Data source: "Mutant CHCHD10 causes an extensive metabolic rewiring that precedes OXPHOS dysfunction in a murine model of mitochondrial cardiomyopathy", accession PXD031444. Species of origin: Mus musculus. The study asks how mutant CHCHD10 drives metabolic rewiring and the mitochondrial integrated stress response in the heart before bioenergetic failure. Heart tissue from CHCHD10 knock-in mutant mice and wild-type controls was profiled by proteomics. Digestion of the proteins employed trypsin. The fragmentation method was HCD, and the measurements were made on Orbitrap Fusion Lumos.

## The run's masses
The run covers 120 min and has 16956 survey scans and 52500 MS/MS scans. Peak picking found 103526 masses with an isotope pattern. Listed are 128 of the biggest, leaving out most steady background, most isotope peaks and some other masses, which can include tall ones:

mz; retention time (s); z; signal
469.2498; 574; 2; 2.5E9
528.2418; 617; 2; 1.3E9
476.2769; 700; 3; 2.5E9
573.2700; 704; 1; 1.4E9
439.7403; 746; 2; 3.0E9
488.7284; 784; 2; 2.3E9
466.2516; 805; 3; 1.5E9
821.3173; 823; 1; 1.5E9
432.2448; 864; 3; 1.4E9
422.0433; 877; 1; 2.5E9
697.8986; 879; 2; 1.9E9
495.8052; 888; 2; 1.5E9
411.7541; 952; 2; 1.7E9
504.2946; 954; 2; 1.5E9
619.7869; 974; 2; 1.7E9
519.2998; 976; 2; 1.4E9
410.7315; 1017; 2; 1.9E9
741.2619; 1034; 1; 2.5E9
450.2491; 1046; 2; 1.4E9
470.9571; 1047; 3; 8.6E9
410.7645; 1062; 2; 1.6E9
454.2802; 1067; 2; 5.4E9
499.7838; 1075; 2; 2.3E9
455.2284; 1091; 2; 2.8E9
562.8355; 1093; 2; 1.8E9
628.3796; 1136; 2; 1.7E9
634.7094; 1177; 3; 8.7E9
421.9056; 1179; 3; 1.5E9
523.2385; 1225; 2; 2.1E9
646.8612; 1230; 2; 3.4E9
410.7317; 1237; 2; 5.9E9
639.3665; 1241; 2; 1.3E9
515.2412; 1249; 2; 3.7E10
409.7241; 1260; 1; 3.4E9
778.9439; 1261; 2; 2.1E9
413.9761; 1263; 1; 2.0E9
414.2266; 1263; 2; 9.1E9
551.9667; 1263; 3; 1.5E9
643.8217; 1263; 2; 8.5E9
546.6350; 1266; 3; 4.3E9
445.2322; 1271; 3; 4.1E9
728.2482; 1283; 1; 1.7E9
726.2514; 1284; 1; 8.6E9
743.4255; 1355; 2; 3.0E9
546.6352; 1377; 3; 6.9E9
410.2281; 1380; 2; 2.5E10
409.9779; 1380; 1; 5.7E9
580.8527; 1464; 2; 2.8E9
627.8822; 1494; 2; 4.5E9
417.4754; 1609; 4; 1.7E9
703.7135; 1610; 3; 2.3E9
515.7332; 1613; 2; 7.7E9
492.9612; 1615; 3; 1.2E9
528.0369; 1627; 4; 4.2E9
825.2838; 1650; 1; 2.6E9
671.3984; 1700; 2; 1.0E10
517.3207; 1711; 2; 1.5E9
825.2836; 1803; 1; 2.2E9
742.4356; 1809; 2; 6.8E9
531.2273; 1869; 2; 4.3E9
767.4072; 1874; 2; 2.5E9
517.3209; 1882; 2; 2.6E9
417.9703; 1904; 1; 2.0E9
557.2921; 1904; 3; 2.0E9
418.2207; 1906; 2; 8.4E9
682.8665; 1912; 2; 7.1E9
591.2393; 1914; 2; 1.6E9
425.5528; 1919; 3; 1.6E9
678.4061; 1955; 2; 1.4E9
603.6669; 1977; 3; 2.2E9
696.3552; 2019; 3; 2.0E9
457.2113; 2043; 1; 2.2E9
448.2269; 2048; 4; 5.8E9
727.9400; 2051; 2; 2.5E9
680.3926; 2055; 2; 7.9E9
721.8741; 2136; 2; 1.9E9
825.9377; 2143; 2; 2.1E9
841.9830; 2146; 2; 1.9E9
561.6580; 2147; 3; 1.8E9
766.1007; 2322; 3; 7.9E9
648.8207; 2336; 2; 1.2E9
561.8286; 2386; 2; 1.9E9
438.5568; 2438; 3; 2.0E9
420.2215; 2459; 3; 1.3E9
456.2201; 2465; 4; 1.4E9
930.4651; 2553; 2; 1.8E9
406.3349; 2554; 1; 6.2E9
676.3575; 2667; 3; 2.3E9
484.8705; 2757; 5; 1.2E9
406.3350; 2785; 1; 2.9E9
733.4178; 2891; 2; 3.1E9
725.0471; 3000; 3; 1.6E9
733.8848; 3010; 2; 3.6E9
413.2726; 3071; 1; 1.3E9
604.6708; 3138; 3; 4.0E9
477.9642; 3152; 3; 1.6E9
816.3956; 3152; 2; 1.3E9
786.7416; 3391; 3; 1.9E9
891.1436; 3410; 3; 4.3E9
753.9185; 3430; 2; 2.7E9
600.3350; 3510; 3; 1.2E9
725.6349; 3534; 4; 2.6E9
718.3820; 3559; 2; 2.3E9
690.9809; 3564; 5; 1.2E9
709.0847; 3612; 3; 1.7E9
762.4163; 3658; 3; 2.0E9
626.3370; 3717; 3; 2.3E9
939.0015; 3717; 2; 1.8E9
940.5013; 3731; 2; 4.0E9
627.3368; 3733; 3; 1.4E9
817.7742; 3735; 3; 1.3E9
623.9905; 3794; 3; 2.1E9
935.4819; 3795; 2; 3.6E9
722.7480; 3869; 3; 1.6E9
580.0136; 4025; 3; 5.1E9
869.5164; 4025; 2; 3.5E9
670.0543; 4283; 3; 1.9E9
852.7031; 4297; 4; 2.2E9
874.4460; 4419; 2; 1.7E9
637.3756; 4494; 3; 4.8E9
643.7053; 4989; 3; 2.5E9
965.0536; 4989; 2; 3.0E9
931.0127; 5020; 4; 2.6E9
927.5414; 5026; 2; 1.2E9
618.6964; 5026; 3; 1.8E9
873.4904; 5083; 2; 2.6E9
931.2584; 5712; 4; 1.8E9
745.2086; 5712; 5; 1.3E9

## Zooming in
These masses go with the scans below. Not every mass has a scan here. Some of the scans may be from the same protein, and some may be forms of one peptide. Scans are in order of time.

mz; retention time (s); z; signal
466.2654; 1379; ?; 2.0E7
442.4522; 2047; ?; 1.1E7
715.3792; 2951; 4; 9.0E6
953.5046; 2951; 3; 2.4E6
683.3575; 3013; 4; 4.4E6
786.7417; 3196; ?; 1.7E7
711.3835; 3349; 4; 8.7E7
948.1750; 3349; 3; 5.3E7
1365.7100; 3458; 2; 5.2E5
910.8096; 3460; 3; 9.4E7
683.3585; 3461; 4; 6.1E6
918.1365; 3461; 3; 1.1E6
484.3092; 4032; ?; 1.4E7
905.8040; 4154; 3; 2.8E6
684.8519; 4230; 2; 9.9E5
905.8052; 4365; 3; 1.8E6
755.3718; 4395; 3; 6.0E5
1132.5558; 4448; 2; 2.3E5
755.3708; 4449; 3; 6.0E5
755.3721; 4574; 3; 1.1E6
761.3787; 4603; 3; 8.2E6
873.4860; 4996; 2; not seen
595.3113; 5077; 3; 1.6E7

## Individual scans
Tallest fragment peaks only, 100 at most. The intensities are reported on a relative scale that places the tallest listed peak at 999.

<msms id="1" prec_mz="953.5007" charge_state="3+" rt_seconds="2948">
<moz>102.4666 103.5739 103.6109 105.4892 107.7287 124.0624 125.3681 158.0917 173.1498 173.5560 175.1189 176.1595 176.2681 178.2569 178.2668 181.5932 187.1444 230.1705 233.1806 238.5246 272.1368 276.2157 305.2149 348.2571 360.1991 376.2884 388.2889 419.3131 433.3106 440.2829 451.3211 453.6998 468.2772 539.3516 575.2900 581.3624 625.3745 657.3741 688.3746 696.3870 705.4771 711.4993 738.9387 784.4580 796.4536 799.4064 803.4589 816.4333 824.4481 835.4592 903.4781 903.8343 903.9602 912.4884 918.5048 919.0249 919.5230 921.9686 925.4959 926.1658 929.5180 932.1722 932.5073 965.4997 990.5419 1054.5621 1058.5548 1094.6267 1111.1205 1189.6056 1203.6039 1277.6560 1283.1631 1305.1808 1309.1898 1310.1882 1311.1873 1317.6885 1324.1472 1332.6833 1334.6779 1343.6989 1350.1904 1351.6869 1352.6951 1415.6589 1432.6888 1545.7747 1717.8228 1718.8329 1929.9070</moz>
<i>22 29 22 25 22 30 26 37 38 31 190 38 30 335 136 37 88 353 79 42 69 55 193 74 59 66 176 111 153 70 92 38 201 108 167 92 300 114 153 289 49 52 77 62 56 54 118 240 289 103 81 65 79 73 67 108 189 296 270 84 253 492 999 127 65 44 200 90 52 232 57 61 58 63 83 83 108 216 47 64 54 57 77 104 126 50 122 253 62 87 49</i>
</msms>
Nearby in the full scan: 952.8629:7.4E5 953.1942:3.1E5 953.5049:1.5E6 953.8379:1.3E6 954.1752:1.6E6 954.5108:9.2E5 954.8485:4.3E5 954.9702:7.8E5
Matches:
1. [+304.2071]-KK[+304.2071]M[+15.9949]EGDLNEMEIQLSQANR (90%)
Ion assignments: [(175.1189, "y1"), (360.1991, "y3"), (575.2900, "y5"), (688.3746, "y6"), (816.4333, "y7"), (929.5180, "y8"), (1058.5548, "y9"), (1189.6056, "y10"), (1432.6888, "y12"), (1545.7747, "y13"), (1717.8228, "y15"), (433.3106, "b1"), (657.3741, "b6²⁺"), (835.4592, "b9²⁺"), (965.4997, "b11²⁺"), (158.0917, "y1-NH3"), (272.1368, "y2-NH3"), (799.4064, "y7-NH3"), (912.4884, "y8-NH3"), (1415.6589, "y12-NH3"), (1929.9070, "y17-CH4SO"), (932.1722, "precursor-CH4SO³⁺"), (305.2149, "tag ion"), (932.5073, "precursor-CH4SO³⁺+i"), (1718.8329, "y15+i")]

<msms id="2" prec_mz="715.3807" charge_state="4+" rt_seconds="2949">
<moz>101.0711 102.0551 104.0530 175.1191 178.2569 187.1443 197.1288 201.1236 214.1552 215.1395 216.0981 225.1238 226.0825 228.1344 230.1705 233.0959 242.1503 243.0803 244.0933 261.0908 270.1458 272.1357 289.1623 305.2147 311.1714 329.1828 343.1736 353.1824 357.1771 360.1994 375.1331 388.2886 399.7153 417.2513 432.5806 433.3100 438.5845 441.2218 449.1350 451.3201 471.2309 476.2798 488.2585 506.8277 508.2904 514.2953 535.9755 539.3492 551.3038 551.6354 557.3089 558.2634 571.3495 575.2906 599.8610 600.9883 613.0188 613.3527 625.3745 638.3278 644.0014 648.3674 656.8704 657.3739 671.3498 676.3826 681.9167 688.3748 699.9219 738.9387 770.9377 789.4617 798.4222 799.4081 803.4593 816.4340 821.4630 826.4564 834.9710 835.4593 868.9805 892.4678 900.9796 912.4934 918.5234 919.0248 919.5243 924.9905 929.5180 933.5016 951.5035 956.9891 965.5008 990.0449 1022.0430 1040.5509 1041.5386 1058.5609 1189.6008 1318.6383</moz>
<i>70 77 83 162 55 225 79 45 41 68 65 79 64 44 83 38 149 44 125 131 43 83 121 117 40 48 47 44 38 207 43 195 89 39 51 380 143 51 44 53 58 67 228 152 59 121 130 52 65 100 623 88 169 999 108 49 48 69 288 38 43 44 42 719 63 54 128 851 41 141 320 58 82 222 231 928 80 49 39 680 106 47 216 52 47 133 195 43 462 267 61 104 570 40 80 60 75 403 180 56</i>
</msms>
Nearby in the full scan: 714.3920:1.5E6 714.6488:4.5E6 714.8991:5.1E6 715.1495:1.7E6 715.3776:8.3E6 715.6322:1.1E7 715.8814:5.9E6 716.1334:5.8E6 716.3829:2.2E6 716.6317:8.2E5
Same neutral mass as scan 1, at another charge and at about the same time. Shared peaks include that scan's y1, y3, y5, y6, y7, y8, y9 and y10.
Matches:
1. [+304.2071]-KK[+304.2071]M[+15.9949]EGDLNEMEIQLSQANR (90%)
2. K[+304.2071]K[+304.2071]M[+15.9949]EGDLNEMEIQLSQANR (10%)
Ion assignments for the leading candidate: [(175.1191, "y1"), (289.1623, "y2"), (360.1994, "y3"), (488.2585, "y4"), (575.2906, "y5"), (688.3748, "y6"), (816.4340, "y7"), (929.5180, "y8"), (1058.5609, "y9"), (1189.6008, "y10"), (1318.6383, "y11"), (433.3100, "b1"), (506.8277, "b3²⁺"), (571.3495, "b4²⁺"), (599.8610, "b5²⁺"), (657.3739, "b6²⁺"), (438.5845, "b6³⁺"), (476.2798, "b7³⁺"), (770.9377, "b8²⁺"), (514.2953, "b8³⁺"), (835.4593, "b9²⁺"), (557.3089, "b9³⁺"), (900.9796, "b10²⁺"), (600.9883, "b10³⁺"), (965.5008, "b11²⁺"), (644.0014, "b11³⁺"), (1022.0430, "b12²⁺"), (272.1357, "y2-NH3"), (343.1736, "y3-NH3"), (471.2309, "y4-NH3"), (558.2634, "y5-NH3"), (671.3498, "y6-NH3"), (798.4222, "y7-H2O"), (799.4081, "y7-NH3"), (399.7153, "y7-H2O²⁺"), (912.4934, "y8-NH3"), (1040.5509, "y9-H2O"), (1041.5386, "y9-NH3"), (648.3674, "b6-H2O²⁺"), (826.4564, "b9-H2O²⁺"), (892.4678, "b10-NH3²⁺"), (956.9891, "b11-NH3²⁺"), (201.1236, "LS internal"), (214.1552, "IQ-CO internal"), (216.0981, "SQ internal"), (226.0825, "NE-H2O internal"), (228.1344, "LN internal"), (233.0959, "EM-CO internal"), (242.1503, "IQ internal"), (243.0803, "EM-H2O internal"), (244.0933, "NE internal"), (261.0908, "EM internal"), (311.1714, "QLS-H2O internal"), (329.1828, "QLS internal"), (357.1771, "LNE internal"), (375.1331, "NEM internal"), (449.1350, "M[+15.9949]EGD internal"), (101.0711, "imm(Q)"), (102.0551, "imm(E)"), (104.0530, "imm(M)"), (305.2147, "tag ion")]

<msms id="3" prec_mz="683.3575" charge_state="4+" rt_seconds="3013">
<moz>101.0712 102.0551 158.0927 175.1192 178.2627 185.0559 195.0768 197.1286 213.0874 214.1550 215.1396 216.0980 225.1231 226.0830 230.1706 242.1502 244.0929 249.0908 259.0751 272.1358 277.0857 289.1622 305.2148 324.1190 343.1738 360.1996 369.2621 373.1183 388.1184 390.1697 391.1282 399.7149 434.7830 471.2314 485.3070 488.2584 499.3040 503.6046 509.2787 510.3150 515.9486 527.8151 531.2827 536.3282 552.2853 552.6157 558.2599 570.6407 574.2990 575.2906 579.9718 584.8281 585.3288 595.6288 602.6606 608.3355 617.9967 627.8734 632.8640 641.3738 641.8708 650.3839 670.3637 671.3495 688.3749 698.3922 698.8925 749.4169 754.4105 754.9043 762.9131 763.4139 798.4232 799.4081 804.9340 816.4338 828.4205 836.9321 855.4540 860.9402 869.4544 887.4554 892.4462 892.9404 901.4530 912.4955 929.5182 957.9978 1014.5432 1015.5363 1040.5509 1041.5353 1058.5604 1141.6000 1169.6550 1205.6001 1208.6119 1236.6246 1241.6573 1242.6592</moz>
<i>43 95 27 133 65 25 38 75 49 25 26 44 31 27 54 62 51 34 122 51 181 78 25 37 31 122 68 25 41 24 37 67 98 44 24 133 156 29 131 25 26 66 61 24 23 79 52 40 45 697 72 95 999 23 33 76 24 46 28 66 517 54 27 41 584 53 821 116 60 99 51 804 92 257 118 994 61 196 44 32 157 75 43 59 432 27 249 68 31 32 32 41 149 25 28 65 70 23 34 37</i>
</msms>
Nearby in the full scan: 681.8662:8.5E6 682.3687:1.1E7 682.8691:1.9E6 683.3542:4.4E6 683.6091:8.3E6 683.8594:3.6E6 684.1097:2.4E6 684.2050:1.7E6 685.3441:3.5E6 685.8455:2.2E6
Against scan 1, the neutral mass is about 128.08 Da lighter. Recurring here: that scan's y1, y3, y5, y6, y7, y8 and y9. Shifted by that mass, divided by the ion's charge: that scan's b11²⁺ to 901.4530 (b10²⁺ here).
Matches:
1. [+304.2071]-K[+304.2071]MEGDLNEM[+15.9949]EIQLSQANR (99%)
Ion assignments: [(175.1192, "y1"), (289.1622, "y2"), (360.1996, "y3"), (488.2584, "y4"), (575.2906, "y5"), (688.3749, "y6"), (816.4338, "y7"), (929.5182, "y8"), (1058.5604, "y9"), (1205.6001, "y10"), (369.2621, "b1²⁺"), (434.7830, "b2²⁺"), (499.3040, "b3²⁺"), (527.8151, "b4²⁺"), (1169.6550, "b5"), (585.3288, "b5²⁺"), (641.8708, "b6²⁺"), (698.8925, "b7²⁺"), (763.4139, "b8²⁺"), (836.9321, "b9²⁺"), (901.4530, "b10²⁺"), (957.9978, "b11²⁺"), (158.0927, "y1-NH3"), (272.1358, "y2-NH3"), (343.1738, "y3-NH3"), (471.2314, "y4-NH3"), (558.2599, "y5-NH3"), (670.3637, "y6-H2O"), (671.3495, "y6-NH3"), (798.4232, "y7-H2O"), (799.4081, "y7-NH3"), (399.7149, "y7-H2O²⁺"), (912.4955, "y8-NH3"), (1040.5509, "y9-H2O"), (1041.5353, "y9-NH3"), (1141.6000, "y10-CH4SO"), (632.8640, "b6-H2O²⁺"), (754.4105, "b8-H2O²⁺"), (754.9043, "b8-NH3²⁺"), (828.4205, "b9-NH3²⁺"), (892.4462, "b10-H2O²⁺"), (892.9404, "b10-NH3²⁺"), (214.1550, "IQ-CO internal"), (216.0980, "SQ internal"), (226.0830, "NE-H2O internal"), (242.1502, "IQ internal"), (244.0929, "NE internal"), (249.0908, "EM[+15.9949]-CO internal"), (259.0751, "EM[+15.9949]-H2O internal"), (277.0857, "EM[+15.9949] internal"), (373.1183, "NEM[+15.9949]-H2O internal"), (390.1697, "M[+15.9949]EI internal"), (391.1282, "NEM[+15.9949] internal"), (101.0712, "imm(Q)"), (102.0551, "imm(E)"), (305.2148, "tag ion")]

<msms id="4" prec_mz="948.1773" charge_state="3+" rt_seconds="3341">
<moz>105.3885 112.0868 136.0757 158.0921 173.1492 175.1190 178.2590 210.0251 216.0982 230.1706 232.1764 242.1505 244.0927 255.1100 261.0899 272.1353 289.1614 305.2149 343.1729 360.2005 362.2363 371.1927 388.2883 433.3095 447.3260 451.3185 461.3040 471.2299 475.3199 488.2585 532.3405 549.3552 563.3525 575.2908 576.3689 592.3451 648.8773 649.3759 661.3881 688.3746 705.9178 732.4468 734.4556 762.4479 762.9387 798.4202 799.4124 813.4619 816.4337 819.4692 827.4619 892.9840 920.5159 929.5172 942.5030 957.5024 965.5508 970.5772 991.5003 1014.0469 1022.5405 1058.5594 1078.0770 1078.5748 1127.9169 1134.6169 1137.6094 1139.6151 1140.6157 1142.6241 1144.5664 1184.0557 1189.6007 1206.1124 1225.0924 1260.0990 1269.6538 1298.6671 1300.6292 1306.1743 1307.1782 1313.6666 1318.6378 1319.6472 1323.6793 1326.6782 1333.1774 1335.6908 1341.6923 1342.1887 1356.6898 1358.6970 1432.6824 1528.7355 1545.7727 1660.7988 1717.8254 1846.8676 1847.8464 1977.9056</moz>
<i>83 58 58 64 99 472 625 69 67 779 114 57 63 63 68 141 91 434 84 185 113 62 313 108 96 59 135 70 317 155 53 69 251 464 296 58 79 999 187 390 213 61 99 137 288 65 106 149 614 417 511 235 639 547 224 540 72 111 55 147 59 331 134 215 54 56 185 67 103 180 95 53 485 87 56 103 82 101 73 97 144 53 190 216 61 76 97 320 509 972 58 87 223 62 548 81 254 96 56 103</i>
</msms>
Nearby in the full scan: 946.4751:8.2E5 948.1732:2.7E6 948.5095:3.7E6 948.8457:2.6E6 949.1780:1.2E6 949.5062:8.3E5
Compared with scan 1, the neutral mass is about 15.97 Da lighter. Recurring here: that scan's y6, y7, y8, y9, y10, y12, y13 and y15. Moved by the same mass, divided by the ion's charge: that scan's b6²⁺ to 649.3759, b9²⁺ to 827.4619, b11²⁺ to 957.5024.
Matches:
1. [+304.2071]-KK[+304.2071]MEGDLNEMEIQLSQANR (99%)
Ion assignments: [(175.1190, "y1"), (289.1614, "y2"), (360.2005, "y3"), (488.2585, "y4"), (575.2908, "y5"), (688.3746, "y6"), (816.4337, "y7"), (929.5172, "y8"), (1058.5594, "y9"), (1189.6007, "y10"), (1318.6378, "y11"), (1432.6824, "y12"), (1545.7727, "y13"), (1660.7988, "y14"), (1717.8254, "y15"), (1846.8676, "y16"), (1977.9056, "y17"), (433.3095, "b1"), (563.3525, "b4²⁺"), (649.3759, "b6²⁺"), (705.9178, "b7²⁺"), (762.9387, "b8²⁺"), (827.4619, "b9²⁺"), (892.9840, "b10²⁺"), (957.5024, "b11²⁺"), (1014.0469, "b12²⁺"), (1078.0770, "b13²⁺"), (1134.6169, "b14²⁺"), (158.0921, "y1-NH3"), (272.1353, "y2-NH3"), (343.1729, "y3-NH3"), (471.2299, "y4-NH3"), (798.4202, "y7-H2O"), (799.4124, "y7-NH3"), (1300.6292, "y11-H2O"), (1528.7355, "y13-NH3"), (942.5030, "precursor-NH3³⁺"), (216.0982, "SQ internal"), (242.1505, "IQ internal"), (244.0927, "NE internal"), (261.0899, "ME internal"), (371.1927, "EIQ internal"), (112.0868, "imm(R-NH3)"), (305.2149, "tag ion"), (1078.5748, "b13²⁺+i"), (1319.6472, "y11+i")]

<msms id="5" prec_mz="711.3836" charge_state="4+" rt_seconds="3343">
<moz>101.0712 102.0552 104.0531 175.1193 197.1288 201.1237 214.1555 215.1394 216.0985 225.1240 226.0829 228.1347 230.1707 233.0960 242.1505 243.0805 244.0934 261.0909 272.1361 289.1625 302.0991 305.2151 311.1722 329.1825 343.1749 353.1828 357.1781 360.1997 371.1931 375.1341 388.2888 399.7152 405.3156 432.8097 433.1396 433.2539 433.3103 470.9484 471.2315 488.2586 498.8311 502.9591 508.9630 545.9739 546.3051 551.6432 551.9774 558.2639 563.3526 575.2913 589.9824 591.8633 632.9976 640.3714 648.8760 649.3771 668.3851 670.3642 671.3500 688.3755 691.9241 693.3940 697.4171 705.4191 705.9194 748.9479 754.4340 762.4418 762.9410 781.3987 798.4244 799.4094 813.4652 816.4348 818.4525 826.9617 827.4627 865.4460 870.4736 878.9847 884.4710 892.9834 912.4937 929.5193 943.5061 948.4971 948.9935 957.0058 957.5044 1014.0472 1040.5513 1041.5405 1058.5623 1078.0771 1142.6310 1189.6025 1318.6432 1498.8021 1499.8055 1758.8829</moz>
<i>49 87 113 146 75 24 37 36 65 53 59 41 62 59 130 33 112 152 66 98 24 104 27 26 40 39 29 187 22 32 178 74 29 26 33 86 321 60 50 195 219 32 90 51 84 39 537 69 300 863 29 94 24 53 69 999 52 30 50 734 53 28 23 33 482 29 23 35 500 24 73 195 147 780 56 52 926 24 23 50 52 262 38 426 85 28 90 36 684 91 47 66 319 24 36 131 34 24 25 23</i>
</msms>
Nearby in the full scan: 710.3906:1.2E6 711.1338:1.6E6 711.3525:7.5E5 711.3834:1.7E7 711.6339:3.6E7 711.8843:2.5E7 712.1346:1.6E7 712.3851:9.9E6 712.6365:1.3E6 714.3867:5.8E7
The same neutral mass as scan 4, in a different charge state and at about the same time. Shared peaks include that scan's y4, y5, y6, y7, y8, y9, y10 and y11.
Matches:
1. [+304.2071]-KK[+304.2071]MEGDLNEMEIQLSQANR (90%)
2. K[+304.2071]K[+304.2071]MEGDLNEMEIQLSQANR (5%)
Ion assignments for the leading candidate: [(175.1193, "y1"), (289.1625, "y2"), (360.1997, "y3"), (488.2586, "y4"), (575.2913, "y5"), (688.3755, "y6"), (816.4348, "y7"), (929.5193, "y8"), (1058.5623, "y9"), (1189.6025, "y10"), (1318.6432, "y11"), (433.3103, "b1"), (498.8311, "b3²⁺"), (563.3526, "b4²⁺"), (591.8633, "b5²⁺"), (649.3771, "b6²⁺"), (433.2539, "b6³⁺"), (705.9194, "b7²⁺"), (470.9484, "b7³⁺"), (762.9410, "b8²⁺"), (508.9630, "b8³⁺"), (827.4627, "b9²⁺"), (551.9774, "b9³⁺"), (892.9834, "b10²⁺"), (957.5044, "b11²⁺"), (1014.0472, "b12²⁺"), (1078.0771, "b13²⁺"), (272.1361, "y2-NH3"), (343.1749, "y3-NH3"), (471.2315, "y4-NH3"), (558.2639, "y5-NH3"), (670.3642, "y6-H2O"), (671.3500, "y6-NH3"), (798.4244, "y7-H2O"), (799.4094, "y7-NH3"), (399.7152, "y7-H2O²⁺"), (912.4937, "y8-NH3"), (1040.5513, "y9-H2O"), (1041.5405, "y9-NH3"), (640.3714, "b6-H2O²⁺"), (754.4340, "b8-NH3²⁺"), (818.4525, "b9-H2O²⁺"), (884.4710, "b10-NH3²⁺"), (948.4971, "b11-H2O²⁺"), (948.9935, "b11-NH3²⁺"), (405.3156, "a1"), (201.1237, "LS internal"), (214.1555, "IQ-CO internal"), (216.0985, "SQ internal"), (226.0829, "NE-H2O internal"), (228.1347, "LN internal"), (233.0960, "ME-CO internal"), (242.1505, "IQ internal"), (243.0805, "ME-H2O internal"), (244.0934, "NE internal"), (261.0909, "ME internal"), (302.0991, "EGD internal"), (311.1722, "QLS-H2O internal"), (329.1825, "QLS internal"), (353.1828, "EIQ-H2O internal"), (357.1781, "LNE internal"), (371.1931, "EIQ internal"), (375.1341, "NEM internal"), (433.1396, "MEGD internal"), (693.3940, "K[+304.2071]ME internal"), (101.0712, "imm(Q)"), (102.0552, "imm(E)"), (104.0531, "imm(M)"), (305.2151, "tag ion")]

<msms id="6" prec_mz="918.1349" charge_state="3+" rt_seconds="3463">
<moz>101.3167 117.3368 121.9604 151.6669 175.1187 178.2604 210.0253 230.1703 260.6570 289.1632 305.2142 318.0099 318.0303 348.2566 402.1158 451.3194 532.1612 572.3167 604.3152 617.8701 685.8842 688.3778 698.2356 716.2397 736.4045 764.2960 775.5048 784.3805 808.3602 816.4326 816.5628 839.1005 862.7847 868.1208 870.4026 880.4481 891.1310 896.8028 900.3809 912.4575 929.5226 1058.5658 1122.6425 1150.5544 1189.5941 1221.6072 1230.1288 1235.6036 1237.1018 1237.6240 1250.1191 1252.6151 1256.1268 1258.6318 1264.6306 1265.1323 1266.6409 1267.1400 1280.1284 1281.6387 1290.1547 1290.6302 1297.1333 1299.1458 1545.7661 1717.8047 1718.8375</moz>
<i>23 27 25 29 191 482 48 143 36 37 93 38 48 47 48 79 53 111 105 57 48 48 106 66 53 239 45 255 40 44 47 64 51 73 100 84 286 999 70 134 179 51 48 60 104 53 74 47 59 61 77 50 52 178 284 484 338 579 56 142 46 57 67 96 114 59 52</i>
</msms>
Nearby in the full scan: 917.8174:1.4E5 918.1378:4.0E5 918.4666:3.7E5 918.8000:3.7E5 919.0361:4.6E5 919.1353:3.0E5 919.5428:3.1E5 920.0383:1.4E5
Matches:
1. [+304.2071]-K[+304.2071]M[+15.9949]EGDLNEMEIQLSQANR + a sodium ion in place of a proton (+21.982 Da) (site open) (40%)
2. something unlisted (60%)
Ion assignments: [(175.1187, "y1"), (289.1632, "y2"), (688.3778, "y6"), (816.4326, "y7"), (929.5226, "y8"), (1058.5658, "y9"), (1189.5941, "y10"), (1545.7661, "y13"), (870.4026, "y15²⁺"), (604.3152, "b5²⁺"), (912.4575, "b10²⁺"), (896.8028, "precursor-CH4SO³⁺"), (305.2142, "tag ion")]

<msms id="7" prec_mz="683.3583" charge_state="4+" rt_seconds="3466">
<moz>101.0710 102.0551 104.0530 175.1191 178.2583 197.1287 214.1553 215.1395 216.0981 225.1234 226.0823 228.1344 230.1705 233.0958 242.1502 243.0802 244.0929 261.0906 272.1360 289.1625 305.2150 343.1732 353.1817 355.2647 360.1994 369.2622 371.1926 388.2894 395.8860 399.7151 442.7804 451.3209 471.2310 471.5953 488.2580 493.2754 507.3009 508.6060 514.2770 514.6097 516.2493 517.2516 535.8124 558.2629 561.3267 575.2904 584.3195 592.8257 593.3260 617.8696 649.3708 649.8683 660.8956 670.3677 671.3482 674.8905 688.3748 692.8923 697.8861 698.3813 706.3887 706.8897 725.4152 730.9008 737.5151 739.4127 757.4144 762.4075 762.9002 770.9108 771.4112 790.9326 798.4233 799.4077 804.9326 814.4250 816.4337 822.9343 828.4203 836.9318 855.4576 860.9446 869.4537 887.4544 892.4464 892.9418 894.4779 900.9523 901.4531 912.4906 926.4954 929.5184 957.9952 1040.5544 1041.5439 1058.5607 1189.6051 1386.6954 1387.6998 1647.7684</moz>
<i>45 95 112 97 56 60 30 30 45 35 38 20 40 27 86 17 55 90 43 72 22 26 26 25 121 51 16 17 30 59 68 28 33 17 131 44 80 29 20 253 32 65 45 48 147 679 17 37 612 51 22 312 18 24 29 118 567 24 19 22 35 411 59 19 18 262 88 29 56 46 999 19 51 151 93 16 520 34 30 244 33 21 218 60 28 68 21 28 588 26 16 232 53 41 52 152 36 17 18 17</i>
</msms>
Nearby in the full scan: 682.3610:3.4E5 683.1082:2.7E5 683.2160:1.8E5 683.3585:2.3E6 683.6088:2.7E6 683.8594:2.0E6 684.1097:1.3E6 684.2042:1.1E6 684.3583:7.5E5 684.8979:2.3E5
The same precursor as scan 3, but 8 min later. A modification may sit on another residue here, which would move the fragments between the two sites. The peaks in common include that scan's y2, y3, y4, y5, y6, y7, y8 and y9.
Matches:
1. [+304.2071]-K[+304.2071]M[+15.9949]EGDLNEMEIQLSQANR (99%)
Ion assignments: [(175.1191, "y1"), (289.1625, "y2"), (360.1994, "y3"), (488.2580, "y4"), (575.2904, "y5"), (688.3748, "y6"), (816.4337, "y7"), (929.5184, "y8"), (1058.5607, "y9"), (1189.6051, "y10"), (737.5151, "b1"), (369.2622, "b1²⁺"), (442.7804, "b2²⁺"), (507.3009, "b3²⁺"), (535.8124, "b4²⁺"), (593.3260, "b5²⁺"), (649.8683, "b6²⁺"), (706.8897, "b7²⁺"), (771.4112, "b8²⁺"), (836.9318, "b9²⁺"), (901.4531, "b10²⁺"), (957.9952, "b11²⁺"), (272.1360, "y2-NH3"), (343.1732, "y3-NH3"), (471.2310, "y4-NH3"), (558.2629, "y5-NH3"), (670.3677, "y6-H2O"), (671.3482, "y6-NH3"), (798.4233, "y7-H2O"), (799.4077, "y7-NH3"), (399.7151, "y7-H2O²⁺"), (912.4906, "y8-NH3"), (1040.5544, "y9-H2O"), (584.3195, "b5-H2O²⁺"), (697.8861, "b7-H2O²⁺"), (698.3813, "b7-NH3²⁺"), (762.4075, "b8-H2O²⁺"), (762.9002, "b8-NH3²⁺"), (828.4203, "b9-NH3²⁺"), (892.4464, "b10-H2O²⁺"), (892.9418, "b10-NH3²⁺"), (214.1553, "IQ-CO internal"), (216.0981, "SQ internal"), (226.0823, "NE-H2O internal"), (228.1344, "LN internal"), (233.0958, "EM-CO internal"), (242.1502, "IQ internal"), (243.0802, "EM-H2O internal"), (244.0929, "NE internal"), (261.0906, "EM internal"), (353.1817, "EIQ-H2O internal"), (371.1926, "EIQ internal"), (101.0710, "imm(Q)"), (102.0551, "imm(E)"), (104.0530, "imm(M)"), (305.2150, "tag ion")]

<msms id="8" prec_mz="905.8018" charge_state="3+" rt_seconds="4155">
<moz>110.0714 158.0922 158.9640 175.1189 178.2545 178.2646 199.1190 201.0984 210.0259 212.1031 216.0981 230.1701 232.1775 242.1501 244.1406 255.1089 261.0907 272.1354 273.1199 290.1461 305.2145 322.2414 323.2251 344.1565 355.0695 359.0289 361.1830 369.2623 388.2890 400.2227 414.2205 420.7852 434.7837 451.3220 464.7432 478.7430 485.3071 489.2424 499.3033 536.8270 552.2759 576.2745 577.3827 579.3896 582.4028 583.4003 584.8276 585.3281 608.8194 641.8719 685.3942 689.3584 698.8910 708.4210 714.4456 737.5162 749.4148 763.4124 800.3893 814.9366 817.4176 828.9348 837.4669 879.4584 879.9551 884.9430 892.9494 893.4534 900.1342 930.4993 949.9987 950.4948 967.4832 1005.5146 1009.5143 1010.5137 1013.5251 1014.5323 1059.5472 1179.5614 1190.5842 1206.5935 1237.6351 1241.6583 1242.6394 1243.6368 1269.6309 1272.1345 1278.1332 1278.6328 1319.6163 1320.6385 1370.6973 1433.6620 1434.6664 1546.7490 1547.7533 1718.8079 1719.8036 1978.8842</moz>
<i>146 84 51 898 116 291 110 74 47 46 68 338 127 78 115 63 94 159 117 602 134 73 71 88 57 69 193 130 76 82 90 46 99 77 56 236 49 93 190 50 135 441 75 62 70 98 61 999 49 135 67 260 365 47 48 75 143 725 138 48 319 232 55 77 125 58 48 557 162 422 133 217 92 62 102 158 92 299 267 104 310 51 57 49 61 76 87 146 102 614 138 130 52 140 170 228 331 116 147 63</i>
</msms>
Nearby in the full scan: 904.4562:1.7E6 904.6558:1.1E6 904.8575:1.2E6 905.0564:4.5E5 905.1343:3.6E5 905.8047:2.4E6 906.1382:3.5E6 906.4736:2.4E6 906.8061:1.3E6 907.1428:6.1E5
Against scan 3, the neutral mass is about 15.02 Da lighter. Shared peaks include that scan's b1²⁺, b2²⁺, b3²⁺, b5²⁺, b6²⁺, b7²⁺, b8²⁺ and y1. Shifted by that mass: that scan's y10 to 1190.5842.
Matches:
1. [+304.2071]-K[+304.2071]MEGDLNEMEIQLSQAN[+0.9840]R (99%)
Ion assignments: [(175.1189, "y1"), (290.1461, "y2"), (361.1830, "y3"), (489.2424, "y4"), (576.2745, "y5"), (689.3584, "y6"), (817.4176, "y7"), (930.4993, "y8"), (1059.5472, "y9"), (1190.5842, "y10"), (1319.6163, "y11"), (1433.6620, "y12"), (1546.7490, "y13"), (1718.8079, "y15"), (1978.8842, "y17"), (737.5162, "b1"), (369.2623, "b1²⁺"), (434.7837, "b2²⁺"), (499.3033, "b3²⁺"), (585.3281, "b5²⁺"), (641.8719, "b6²⁺"), (698.8910, "b7²⁺"), (763.4124, "b8²⁺"), (828.9348, "b9²⁺"), (893.4534, "b10²⁺"), (949.9987, "b11²⁺"), (158.0922, "y1-NH3"), (272.1354, "y2-H2O"), (273.1199, "y2-NH3"), (344.1565, "y3-NH3"), (800.3893, "y7-NH3"), (884.9430, "b10-NH3²⁺"), (1005.5146, "b12-NH3²⁺"), (900.1342, "precursor-NH3³⁺"), (216.0981, "SQ internal"), (242.1501, "IQ internal"), (261.0907, "ME internal"), (305.2145, "tag ion"), (950.4948, "b11²⁺+i"), (1434.6664, "y12+i"), (1547.7533, "y13+i"), (1719.8036, "y15+i")]

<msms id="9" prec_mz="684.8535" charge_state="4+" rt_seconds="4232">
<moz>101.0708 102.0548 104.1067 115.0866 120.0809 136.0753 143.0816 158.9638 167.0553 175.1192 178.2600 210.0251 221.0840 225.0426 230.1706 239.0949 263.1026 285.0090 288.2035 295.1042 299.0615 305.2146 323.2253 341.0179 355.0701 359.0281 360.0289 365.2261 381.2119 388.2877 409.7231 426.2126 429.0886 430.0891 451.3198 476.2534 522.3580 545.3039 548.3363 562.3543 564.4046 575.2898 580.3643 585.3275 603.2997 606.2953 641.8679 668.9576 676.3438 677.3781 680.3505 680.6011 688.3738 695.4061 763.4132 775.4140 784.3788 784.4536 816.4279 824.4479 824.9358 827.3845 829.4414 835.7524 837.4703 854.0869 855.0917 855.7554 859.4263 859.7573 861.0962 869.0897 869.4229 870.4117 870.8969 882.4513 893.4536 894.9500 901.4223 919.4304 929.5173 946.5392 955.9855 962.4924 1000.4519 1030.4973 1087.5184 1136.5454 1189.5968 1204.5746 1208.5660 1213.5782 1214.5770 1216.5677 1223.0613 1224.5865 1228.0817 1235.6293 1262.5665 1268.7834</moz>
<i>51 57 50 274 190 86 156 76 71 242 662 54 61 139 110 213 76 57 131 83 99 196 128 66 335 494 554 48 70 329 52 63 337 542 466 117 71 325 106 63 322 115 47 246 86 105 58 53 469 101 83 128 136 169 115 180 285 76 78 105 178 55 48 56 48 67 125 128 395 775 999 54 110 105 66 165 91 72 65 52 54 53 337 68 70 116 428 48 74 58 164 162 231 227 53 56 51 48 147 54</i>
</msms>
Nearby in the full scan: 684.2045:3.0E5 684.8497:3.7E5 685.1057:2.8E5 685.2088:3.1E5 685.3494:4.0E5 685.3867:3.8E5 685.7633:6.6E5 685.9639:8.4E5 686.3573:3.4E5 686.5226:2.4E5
Matches:
1. [+304.2071]-K[+304.2071]MEGDLNEMEIQLSQANR with a sodium ion in place of a proton (+21.982 Da) (unlocalised) (40%)
2. something unlisted (60%)
Ion assignments: [(175.1192, "y1"), (575.2898, "y5"), (688.3738, "y6"), (816.4279, "y7"), (929.5173, "y8"), (606.2953, "y10²⁺"), (784.3788, "y13²⁺"), (870.4117, "y15²⁺"), (1000.4519, "y17²⁺"), (585.3275, "b5²⁺"), (641.8679, "b6²⁺"), (763.4132, "b8²⁺"), (680.3505, "precursor-H2O⁴⁺"), (680.6011, "precursor-NH3⁴⁺"), (101.0708, "imm(Q)"), (102.0548, "imm(E)"), (305.2146, "tag ion")]

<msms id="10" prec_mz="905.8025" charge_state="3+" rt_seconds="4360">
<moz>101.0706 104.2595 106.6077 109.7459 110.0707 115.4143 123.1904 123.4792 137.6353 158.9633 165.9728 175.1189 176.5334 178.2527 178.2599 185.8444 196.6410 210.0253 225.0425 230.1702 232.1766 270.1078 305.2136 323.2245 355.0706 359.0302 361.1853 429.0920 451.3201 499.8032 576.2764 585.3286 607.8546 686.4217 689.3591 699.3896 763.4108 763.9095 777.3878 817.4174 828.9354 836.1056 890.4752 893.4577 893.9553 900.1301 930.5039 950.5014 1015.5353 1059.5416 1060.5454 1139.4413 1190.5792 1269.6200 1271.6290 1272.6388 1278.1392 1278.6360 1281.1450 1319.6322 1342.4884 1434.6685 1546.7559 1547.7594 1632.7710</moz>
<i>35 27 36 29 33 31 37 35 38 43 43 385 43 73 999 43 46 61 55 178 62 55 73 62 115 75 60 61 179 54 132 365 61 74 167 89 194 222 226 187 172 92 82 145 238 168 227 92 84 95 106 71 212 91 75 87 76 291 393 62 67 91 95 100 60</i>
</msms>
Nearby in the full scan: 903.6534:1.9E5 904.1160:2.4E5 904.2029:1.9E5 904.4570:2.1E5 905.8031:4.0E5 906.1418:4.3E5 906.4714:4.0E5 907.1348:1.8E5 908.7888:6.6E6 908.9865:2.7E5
The same precursor as scan 8, but 3 min later. The peaks in common include scan 8's y5, y6, y7, y8, y9, y10, y11 and y13.
Matches:
1. [+304.2071]-K[+304.2071]MEGDLNEMEIQLSQAN[+0.9840]R (98%)
Ion assignments: [(175.1189, "y1"), (361.1853, "y3"), (576.2764, "y5"), (689.3591, "y6"), (817.4174, "y7"), (930.5039, "y8"), (1059.5416, "y9"), (1190.5792, "y10"), (1319.6322, "y11"), (1546.7559, "y13"), (585.3286, "b5²⁺"), (763.4108, "b8²⁺"), (828.9354, "b9²⁺"), (893.4577, "b10²⁺"), (900.1301, "precursor-NH3³⁺"), (101.0706, "imm(Q)"), (305.2136, "tag ion"), (763.9095, "b8²⁺+i"), (893.9553, "b10²⁺+i"), (1060.5454, "y9+i"), (1547.7594, "y13+i")]

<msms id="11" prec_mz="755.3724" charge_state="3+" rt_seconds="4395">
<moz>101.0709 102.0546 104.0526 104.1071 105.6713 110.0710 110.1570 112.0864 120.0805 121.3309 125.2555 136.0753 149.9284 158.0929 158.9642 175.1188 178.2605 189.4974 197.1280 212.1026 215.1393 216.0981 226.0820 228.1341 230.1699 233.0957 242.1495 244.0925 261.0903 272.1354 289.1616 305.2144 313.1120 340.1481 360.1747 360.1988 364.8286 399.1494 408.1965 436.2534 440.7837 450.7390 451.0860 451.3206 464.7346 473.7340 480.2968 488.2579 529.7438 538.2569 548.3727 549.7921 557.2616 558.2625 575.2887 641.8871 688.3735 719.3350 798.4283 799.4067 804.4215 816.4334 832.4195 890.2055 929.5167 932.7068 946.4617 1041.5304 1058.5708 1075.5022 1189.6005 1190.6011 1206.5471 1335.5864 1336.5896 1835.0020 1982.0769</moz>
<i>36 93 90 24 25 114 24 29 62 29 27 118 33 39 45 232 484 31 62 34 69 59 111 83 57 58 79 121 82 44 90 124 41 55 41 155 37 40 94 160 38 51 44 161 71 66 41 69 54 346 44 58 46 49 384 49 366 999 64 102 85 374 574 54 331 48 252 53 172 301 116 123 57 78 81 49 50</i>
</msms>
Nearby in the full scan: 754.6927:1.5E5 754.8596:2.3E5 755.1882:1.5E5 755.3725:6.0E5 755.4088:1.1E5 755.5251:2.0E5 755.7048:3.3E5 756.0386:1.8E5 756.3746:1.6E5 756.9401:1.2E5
Against scan 5, the neutral mass is about 578.41 Da lighter. Recurring here: scan 5's y2, y3, y4, y5, y6, y7, y8 and y10.
Matches:
1. [+304.2071]-MEGD[-18.0106]LNEMEIQLSQANR (60%)
2. [+304.2071]-ME[-18.0106]GDLNEMEIQLSQANR (30%)
Ion assignments for the leading candidate: [(175.1188, "y1"), (289.1616, "y2"), (360.1988, "y3"), (488.2579, "y4"), (575.2887, "y5"), (688.3735, "y6"), (816.4334, "y7"), (929.5167, "y8"), (1189.6005, "y10"), (436.2534, "b1"), (719.3350, "b4"), (832.4195, "b5"), (946.4617, "b6"), (1075.5022, "b7"), (1206.5471, "b8"), (1335.5864, "b9"), (158.0929, "y1-NH3"), (272.1354, "y2-NH3"), (558.2625, "y5-NH3"), (798.4283, "y7-H2O"), (799.4067, "y7-NH3"), (1041.5304, "y9-NH3"), (804.4215, "a5"), (216.0981, "SQ internal"), (226.0820, "NE-H2O internal"), (228.1341, "LN internal"), (233.0957, "EM-CO internal"), (242.1495, "IQ internal"), (244.0925, "NE internal"), (261.0903, "EM internal"), (101.0709, "imm(Q)"), (102.0546, "imm(E)"), (104.0526, "imm(M)"), (112.0864, "imm(R-NH3)"), (305.2144, "tag ion"), (1190.6011, "y10+i"), (1336.5896, "b9+i")]

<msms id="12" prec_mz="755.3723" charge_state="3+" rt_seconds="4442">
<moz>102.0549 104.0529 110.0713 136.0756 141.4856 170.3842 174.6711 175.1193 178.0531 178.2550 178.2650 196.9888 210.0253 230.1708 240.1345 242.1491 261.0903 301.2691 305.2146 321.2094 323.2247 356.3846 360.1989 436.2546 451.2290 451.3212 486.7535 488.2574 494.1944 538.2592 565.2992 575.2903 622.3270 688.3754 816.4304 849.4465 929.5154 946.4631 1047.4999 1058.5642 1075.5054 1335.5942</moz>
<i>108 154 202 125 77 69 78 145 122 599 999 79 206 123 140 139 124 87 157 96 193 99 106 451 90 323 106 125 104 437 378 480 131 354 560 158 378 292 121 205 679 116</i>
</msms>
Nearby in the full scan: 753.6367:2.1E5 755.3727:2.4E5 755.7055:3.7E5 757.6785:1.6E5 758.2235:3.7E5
Relative to scan 5, the neutral mass is about 578.41 Da lighter. Shared peaks include that scan's y1, y3, y4, y5, y6, y7, y8 and y9.
Matches:
1. [+304.2071]-MEGD[-18.0106]LNEMEIQLSQANR (85%)
2. something unlisted (15%)
Ion assignments: [(175.1193, "y1"), (360.1989, "y3"), (488.2574, "y4"), (575.2903, "y5"), (688.3754, "y6"), (816.4304, "y7"), (929.5154, "y8"), (1058.5642, "y9"), (436.2546, "b1"), (565.2992, "b2"), (622.3270, "b3"), (946.4631, "b6"), (1075.5054, "b7"), (1335.5942, "b9"), (242.1491, "IQ internal"), (261.0903, "EM internal"), (102.0549, "imm(E)"), (104.0529, "imm(M)"), (305.2146, "tag ion")]

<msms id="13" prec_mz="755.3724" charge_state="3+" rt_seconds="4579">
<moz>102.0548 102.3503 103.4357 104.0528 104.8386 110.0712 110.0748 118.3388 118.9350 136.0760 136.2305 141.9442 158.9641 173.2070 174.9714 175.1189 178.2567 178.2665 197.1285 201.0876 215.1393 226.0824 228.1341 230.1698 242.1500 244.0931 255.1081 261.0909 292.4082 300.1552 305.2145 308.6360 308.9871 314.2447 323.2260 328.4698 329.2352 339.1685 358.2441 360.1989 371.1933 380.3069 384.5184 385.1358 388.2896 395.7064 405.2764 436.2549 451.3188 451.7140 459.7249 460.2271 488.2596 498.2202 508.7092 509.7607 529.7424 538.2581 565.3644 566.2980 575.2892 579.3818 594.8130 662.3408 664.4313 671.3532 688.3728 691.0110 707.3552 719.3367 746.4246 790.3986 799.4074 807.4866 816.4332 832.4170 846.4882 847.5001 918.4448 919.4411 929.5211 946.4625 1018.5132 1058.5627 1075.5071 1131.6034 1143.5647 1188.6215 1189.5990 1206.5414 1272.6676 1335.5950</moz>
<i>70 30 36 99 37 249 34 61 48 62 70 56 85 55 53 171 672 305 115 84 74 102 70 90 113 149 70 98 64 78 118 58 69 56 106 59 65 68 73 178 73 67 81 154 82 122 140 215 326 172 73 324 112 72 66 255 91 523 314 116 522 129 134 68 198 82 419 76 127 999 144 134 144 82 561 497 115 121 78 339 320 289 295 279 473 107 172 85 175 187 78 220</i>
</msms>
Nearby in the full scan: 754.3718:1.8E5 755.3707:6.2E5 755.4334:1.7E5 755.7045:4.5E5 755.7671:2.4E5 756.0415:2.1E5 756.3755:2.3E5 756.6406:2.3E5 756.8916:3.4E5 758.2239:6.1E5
Same precursor as scan 12, but 2 min later. The peaks in common include scan 12's y1, y3, y4, y5, y6, y7, y8 and y9.
Matches:
1. [+304.2071]-MEGD[-18.0106]LNEMEIQLSQANR (60%)
2. [+304.2071]-ME[-18.0106]GDLNEMEIQLSQANR (30%)
Ion assignments for the leading candidate: [(175.1189, "y1"), (360.1989, "y3"), (488.2596, "y4"), (575.2892, "y5"), (688.3728, "y6"), (816.4332, "y7"), (929.5211, "y8"), (1058.5627, "y9"), (1189.5990, "y10"), (436.2549, "b1"), (719.3367, "b4"), (832.4170, "b5"), (946.4625, "b6"), (1075.5071, "b7"), (1206.5414, "b8"), (1335.5950, "b9"), (671.3532, "y6-NH3"), (799.4074, "y7-NH3"), (371.1933, "EIQ internal"), (102.0548, "imm(E)"), (104.0528, "imm(M)"), (305.2145, "tag ion")]

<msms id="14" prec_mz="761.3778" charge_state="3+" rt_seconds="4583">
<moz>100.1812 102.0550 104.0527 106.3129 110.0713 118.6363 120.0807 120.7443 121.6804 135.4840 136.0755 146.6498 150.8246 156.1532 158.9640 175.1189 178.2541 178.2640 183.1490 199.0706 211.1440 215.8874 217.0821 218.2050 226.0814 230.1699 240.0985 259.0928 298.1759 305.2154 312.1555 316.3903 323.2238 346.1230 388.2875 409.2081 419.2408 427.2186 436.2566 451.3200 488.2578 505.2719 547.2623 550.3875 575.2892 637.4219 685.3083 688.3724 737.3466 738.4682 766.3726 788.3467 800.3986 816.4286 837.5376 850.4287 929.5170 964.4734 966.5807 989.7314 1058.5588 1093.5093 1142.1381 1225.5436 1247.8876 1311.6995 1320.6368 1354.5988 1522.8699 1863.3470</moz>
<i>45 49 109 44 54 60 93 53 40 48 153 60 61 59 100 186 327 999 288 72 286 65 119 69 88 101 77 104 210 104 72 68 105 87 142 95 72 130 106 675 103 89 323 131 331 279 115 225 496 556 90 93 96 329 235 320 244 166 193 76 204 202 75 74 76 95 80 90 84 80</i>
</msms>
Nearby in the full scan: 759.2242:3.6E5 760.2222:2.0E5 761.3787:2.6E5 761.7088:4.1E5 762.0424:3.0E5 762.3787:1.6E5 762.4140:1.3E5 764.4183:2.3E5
Against scan 12, the neutral mass is about 18.02 Da heavier. Shared peaks include that scan's b1, y1, y4, y5, y6, y7, y8 and y9. Moved by the same mass: scan 12's b6 to 964.4734, b7 to 1093.5093.
Matches:
1. [+304.2071]-MEGDLNEMEIQLSQANR (99%)
Ion assignments: [(175.1189, "y1"), (488.2578, "y4"), (575.2892, "y5"), (688.3724, "y6"), (816.4286, "y7"), (929.5170, "y8"), (1058.5588, "y9"), (436.2566, "b1"), (737.3466, "b4"), (850.4287, "b5"), (964.4734, "b6"), (1093.5093, "b7"), (102.0550, "imm(E)"), (104.0527, "imm(M)"), (305.2154, "tag ion")]

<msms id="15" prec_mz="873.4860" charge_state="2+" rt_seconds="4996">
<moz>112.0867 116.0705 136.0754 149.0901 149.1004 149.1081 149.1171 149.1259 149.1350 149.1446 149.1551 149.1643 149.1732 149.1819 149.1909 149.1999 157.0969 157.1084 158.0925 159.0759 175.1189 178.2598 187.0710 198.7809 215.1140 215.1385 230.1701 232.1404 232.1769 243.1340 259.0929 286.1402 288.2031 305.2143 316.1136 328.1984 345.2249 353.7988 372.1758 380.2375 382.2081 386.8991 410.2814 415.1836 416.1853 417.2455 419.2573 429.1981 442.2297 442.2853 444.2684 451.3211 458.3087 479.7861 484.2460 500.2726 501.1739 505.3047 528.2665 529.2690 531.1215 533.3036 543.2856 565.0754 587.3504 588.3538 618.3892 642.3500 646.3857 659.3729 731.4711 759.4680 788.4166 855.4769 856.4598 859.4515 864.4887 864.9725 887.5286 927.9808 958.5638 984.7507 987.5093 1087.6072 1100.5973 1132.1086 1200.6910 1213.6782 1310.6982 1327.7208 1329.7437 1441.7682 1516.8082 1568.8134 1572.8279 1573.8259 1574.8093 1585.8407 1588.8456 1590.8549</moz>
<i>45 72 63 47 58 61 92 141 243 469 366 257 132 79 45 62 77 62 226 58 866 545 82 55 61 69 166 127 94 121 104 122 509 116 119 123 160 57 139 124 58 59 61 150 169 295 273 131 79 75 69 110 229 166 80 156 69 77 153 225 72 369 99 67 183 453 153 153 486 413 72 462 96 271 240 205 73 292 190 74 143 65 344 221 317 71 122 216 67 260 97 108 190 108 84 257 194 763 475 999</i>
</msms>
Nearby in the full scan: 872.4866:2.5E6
Matches:
1. [+304.2071]-NNLLQAELEELR (90%)
Ion assignments: [(175.1189, "y1"), (288.2031, "y2"), (417.2455, "y3"), (659.3729, "y5"), (788.4166, "y6"), (859.4515, "y7"), (987.5093, "y8"), (1100.5973, "y9"), (1213.6782, "y10"), (1327.7208, "y11"), (419.2573, "b1"), (533.3036, "b2"), (646.3857, "b3"), (759.4680, "b4"), (887.5286, "b5"), (958.5638, "b6"), (1087.6072, "b7"), (1200.6910, "b8"), (1329.7437, "b9"), (157.1084, "y1-H2O"), (158.0925, "y1-NH3"), (642.3500, "y5-NH3"), (1310.6982, "y11-NH3"), (505.3047, "a2"), (618.3892, "a3"), (731.4711, "a4"), (864.4887, "precursor-H2O²⁺"), (864.9725, "precursor-NH3²⁺"), (372.1758, "ELE internal"), (442.2297, "LQAE internal"), (112.0867, "imm(R-NH3)"), (305.2143, "tag ion")]

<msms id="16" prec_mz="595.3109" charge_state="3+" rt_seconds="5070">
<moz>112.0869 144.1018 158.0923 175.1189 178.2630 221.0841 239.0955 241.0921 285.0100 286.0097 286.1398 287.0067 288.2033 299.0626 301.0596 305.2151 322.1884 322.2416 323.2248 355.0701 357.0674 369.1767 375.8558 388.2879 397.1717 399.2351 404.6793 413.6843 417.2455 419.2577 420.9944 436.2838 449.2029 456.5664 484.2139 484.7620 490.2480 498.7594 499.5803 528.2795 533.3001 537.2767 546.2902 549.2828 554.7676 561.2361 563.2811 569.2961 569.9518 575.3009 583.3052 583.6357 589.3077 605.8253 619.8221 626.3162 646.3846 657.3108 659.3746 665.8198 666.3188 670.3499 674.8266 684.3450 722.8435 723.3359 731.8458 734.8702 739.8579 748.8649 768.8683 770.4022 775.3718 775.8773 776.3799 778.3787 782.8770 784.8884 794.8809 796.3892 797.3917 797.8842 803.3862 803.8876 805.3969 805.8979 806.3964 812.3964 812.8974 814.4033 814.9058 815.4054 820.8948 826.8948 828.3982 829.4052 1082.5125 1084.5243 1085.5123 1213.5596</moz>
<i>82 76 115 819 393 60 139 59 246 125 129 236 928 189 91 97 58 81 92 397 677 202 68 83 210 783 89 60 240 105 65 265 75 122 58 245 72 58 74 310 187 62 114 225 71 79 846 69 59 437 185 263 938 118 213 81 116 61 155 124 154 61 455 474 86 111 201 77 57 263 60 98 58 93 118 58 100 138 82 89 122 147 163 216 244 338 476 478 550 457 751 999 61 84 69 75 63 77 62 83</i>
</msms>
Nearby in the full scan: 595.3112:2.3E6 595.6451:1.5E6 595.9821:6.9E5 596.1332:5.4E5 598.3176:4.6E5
Relative to scan 15, the neutral mass is about 37.95 Da heavier. Recurring here: that scan's b1, b2, b3, y1, y2, y3 and y5.
Matches:
1. [+304.2071]-NNLLQAELEELR with a calcium ion in place of two protons (+37.947 Da); the site is not settled (90%)
Ion assignments: [(175.1189, "y1"), (288.2033, "y2"), (417.2455, "y3"), (546.2902, "y4"), (659.3746, "y5"), (413.6843, "y6²⁺"), (449.2029, "y7²⁺"), (626.3162, "y10²⁺"), (419.2577, "b1"), (533.3001, "b2"), (646.3846, "b3"), (158.0923, "y1-NH3"), (399.2351, "y3-H2O"), (528.2795, "y4-H2O"), (404.6793, "y6-H2O²⁺"), (674.8266, "y11-NH3²⁺"), (589.3077, "precursor-H2O³⁺"), (112.0869, "imm(R-NH3)"), (305.2151, "tag ion")]

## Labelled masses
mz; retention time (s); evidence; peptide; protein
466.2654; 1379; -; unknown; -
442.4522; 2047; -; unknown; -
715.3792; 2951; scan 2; [+304.2071]-KK[+304.2071]M[+15.9949]EGDLNEMEIQLSQANR (site uncertain); Myh6
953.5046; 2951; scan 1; [+304.2071]-KK[+304.2071]M[+15.9949]EGDLNEMEIQLSQANR; Myh6
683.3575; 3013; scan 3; [+304.2071]-K[+304.2071]MEGDLNEM[+15.9949]EIQLSQANR; Myh6
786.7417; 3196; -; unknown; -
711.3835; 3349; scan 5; [+304.2071]-KK[+304.2071]MEGDLNEMEIQLSQANR (site uncertain); Myh6
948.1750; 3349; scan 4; [+304.2071]-KK[+304.2071]MEGDLNEMEIQLSQANR; Myh6
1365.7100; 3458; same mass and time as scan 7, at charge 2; [+304.2071]-K[+304.2071]M[+15.9949]EGDLNEMEIQLSQANR; Myh6
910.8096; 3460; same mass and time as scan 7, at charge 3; [+304.2071]-K[+304.2071]M[+15.9949]EGDLNEMEIQLSQANR; Myh6
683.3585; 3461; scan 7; [+304.2071]-K[+304.2071]M[+15.9949]EGDLNEMEIQLSQANR; Myh6
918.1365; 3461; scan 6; [+304.2071]-K[+304.2071]M[+15.9949]EGDLNEMEIQLSQANR with a sodium ion in place of a proton (+21.982 Da) (unlocalised) (only a guess); Myh6, if the peptide is right
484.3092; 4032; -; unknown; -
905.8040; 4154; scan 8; [+304.2071]-K[+304.2071]MEGDLNEMEIQLSQAN[+0.9840]R; Myh6
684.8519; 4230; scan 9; [+304.2071]-K[+304.2071]MEGDLNEMEIQLSQANR and a sodium ion in place of a proton (+21.982 Da), position not fixed by the fragments (only a guess); Myh6, if the peptide is right
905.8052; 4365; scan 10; [+304.2071]-K[+304.2071]MEGDLNEMEIQLSQAN[+0.9840]R; Myh6
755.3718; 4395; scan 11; [+304.2071]-MEGD[-18.0106]LNEMEIQLSQANR (site uncertain); Myh6
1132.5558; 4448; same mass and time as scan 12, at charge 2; [+304.2071]-MEGD[-18.0106]LNEMEIQLSQANR; Myh6
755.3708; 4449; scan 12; [+304.2071]-MEGD[-18.0106]LNEMEIQLSQANR; Myh6
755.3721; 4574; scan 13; [+304.2071]-MEGD[-18.0106]LNEMEIQLSQANR (site uncertain); Myh6
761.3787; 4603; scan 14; [+304.2071]-MEGDLNEMEIQLSQANR; Myh6
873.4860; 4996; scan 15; [+304.2071]-NNLLQAELEELR; Myh6 (or a close relative)
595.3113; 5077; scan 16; [+304.2071]-NNLLQAELEELR + a calcium ion in place of two protons (+37.947 Da) (site open); Myh6 (or a close relative)

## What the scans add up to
- Scans 1, 2, 3, 4, 5, 7, 8, 10, 11, 12, 13, 14, 15 and 16: 4 peptides of Myosin-6 (Myh6, Q02566). These scans cover residues 1618-1636 and 1680-1691 of its 1938 residues. 1 of the peptides could also come from a close relative. Scans 6 and 9 may belong here too.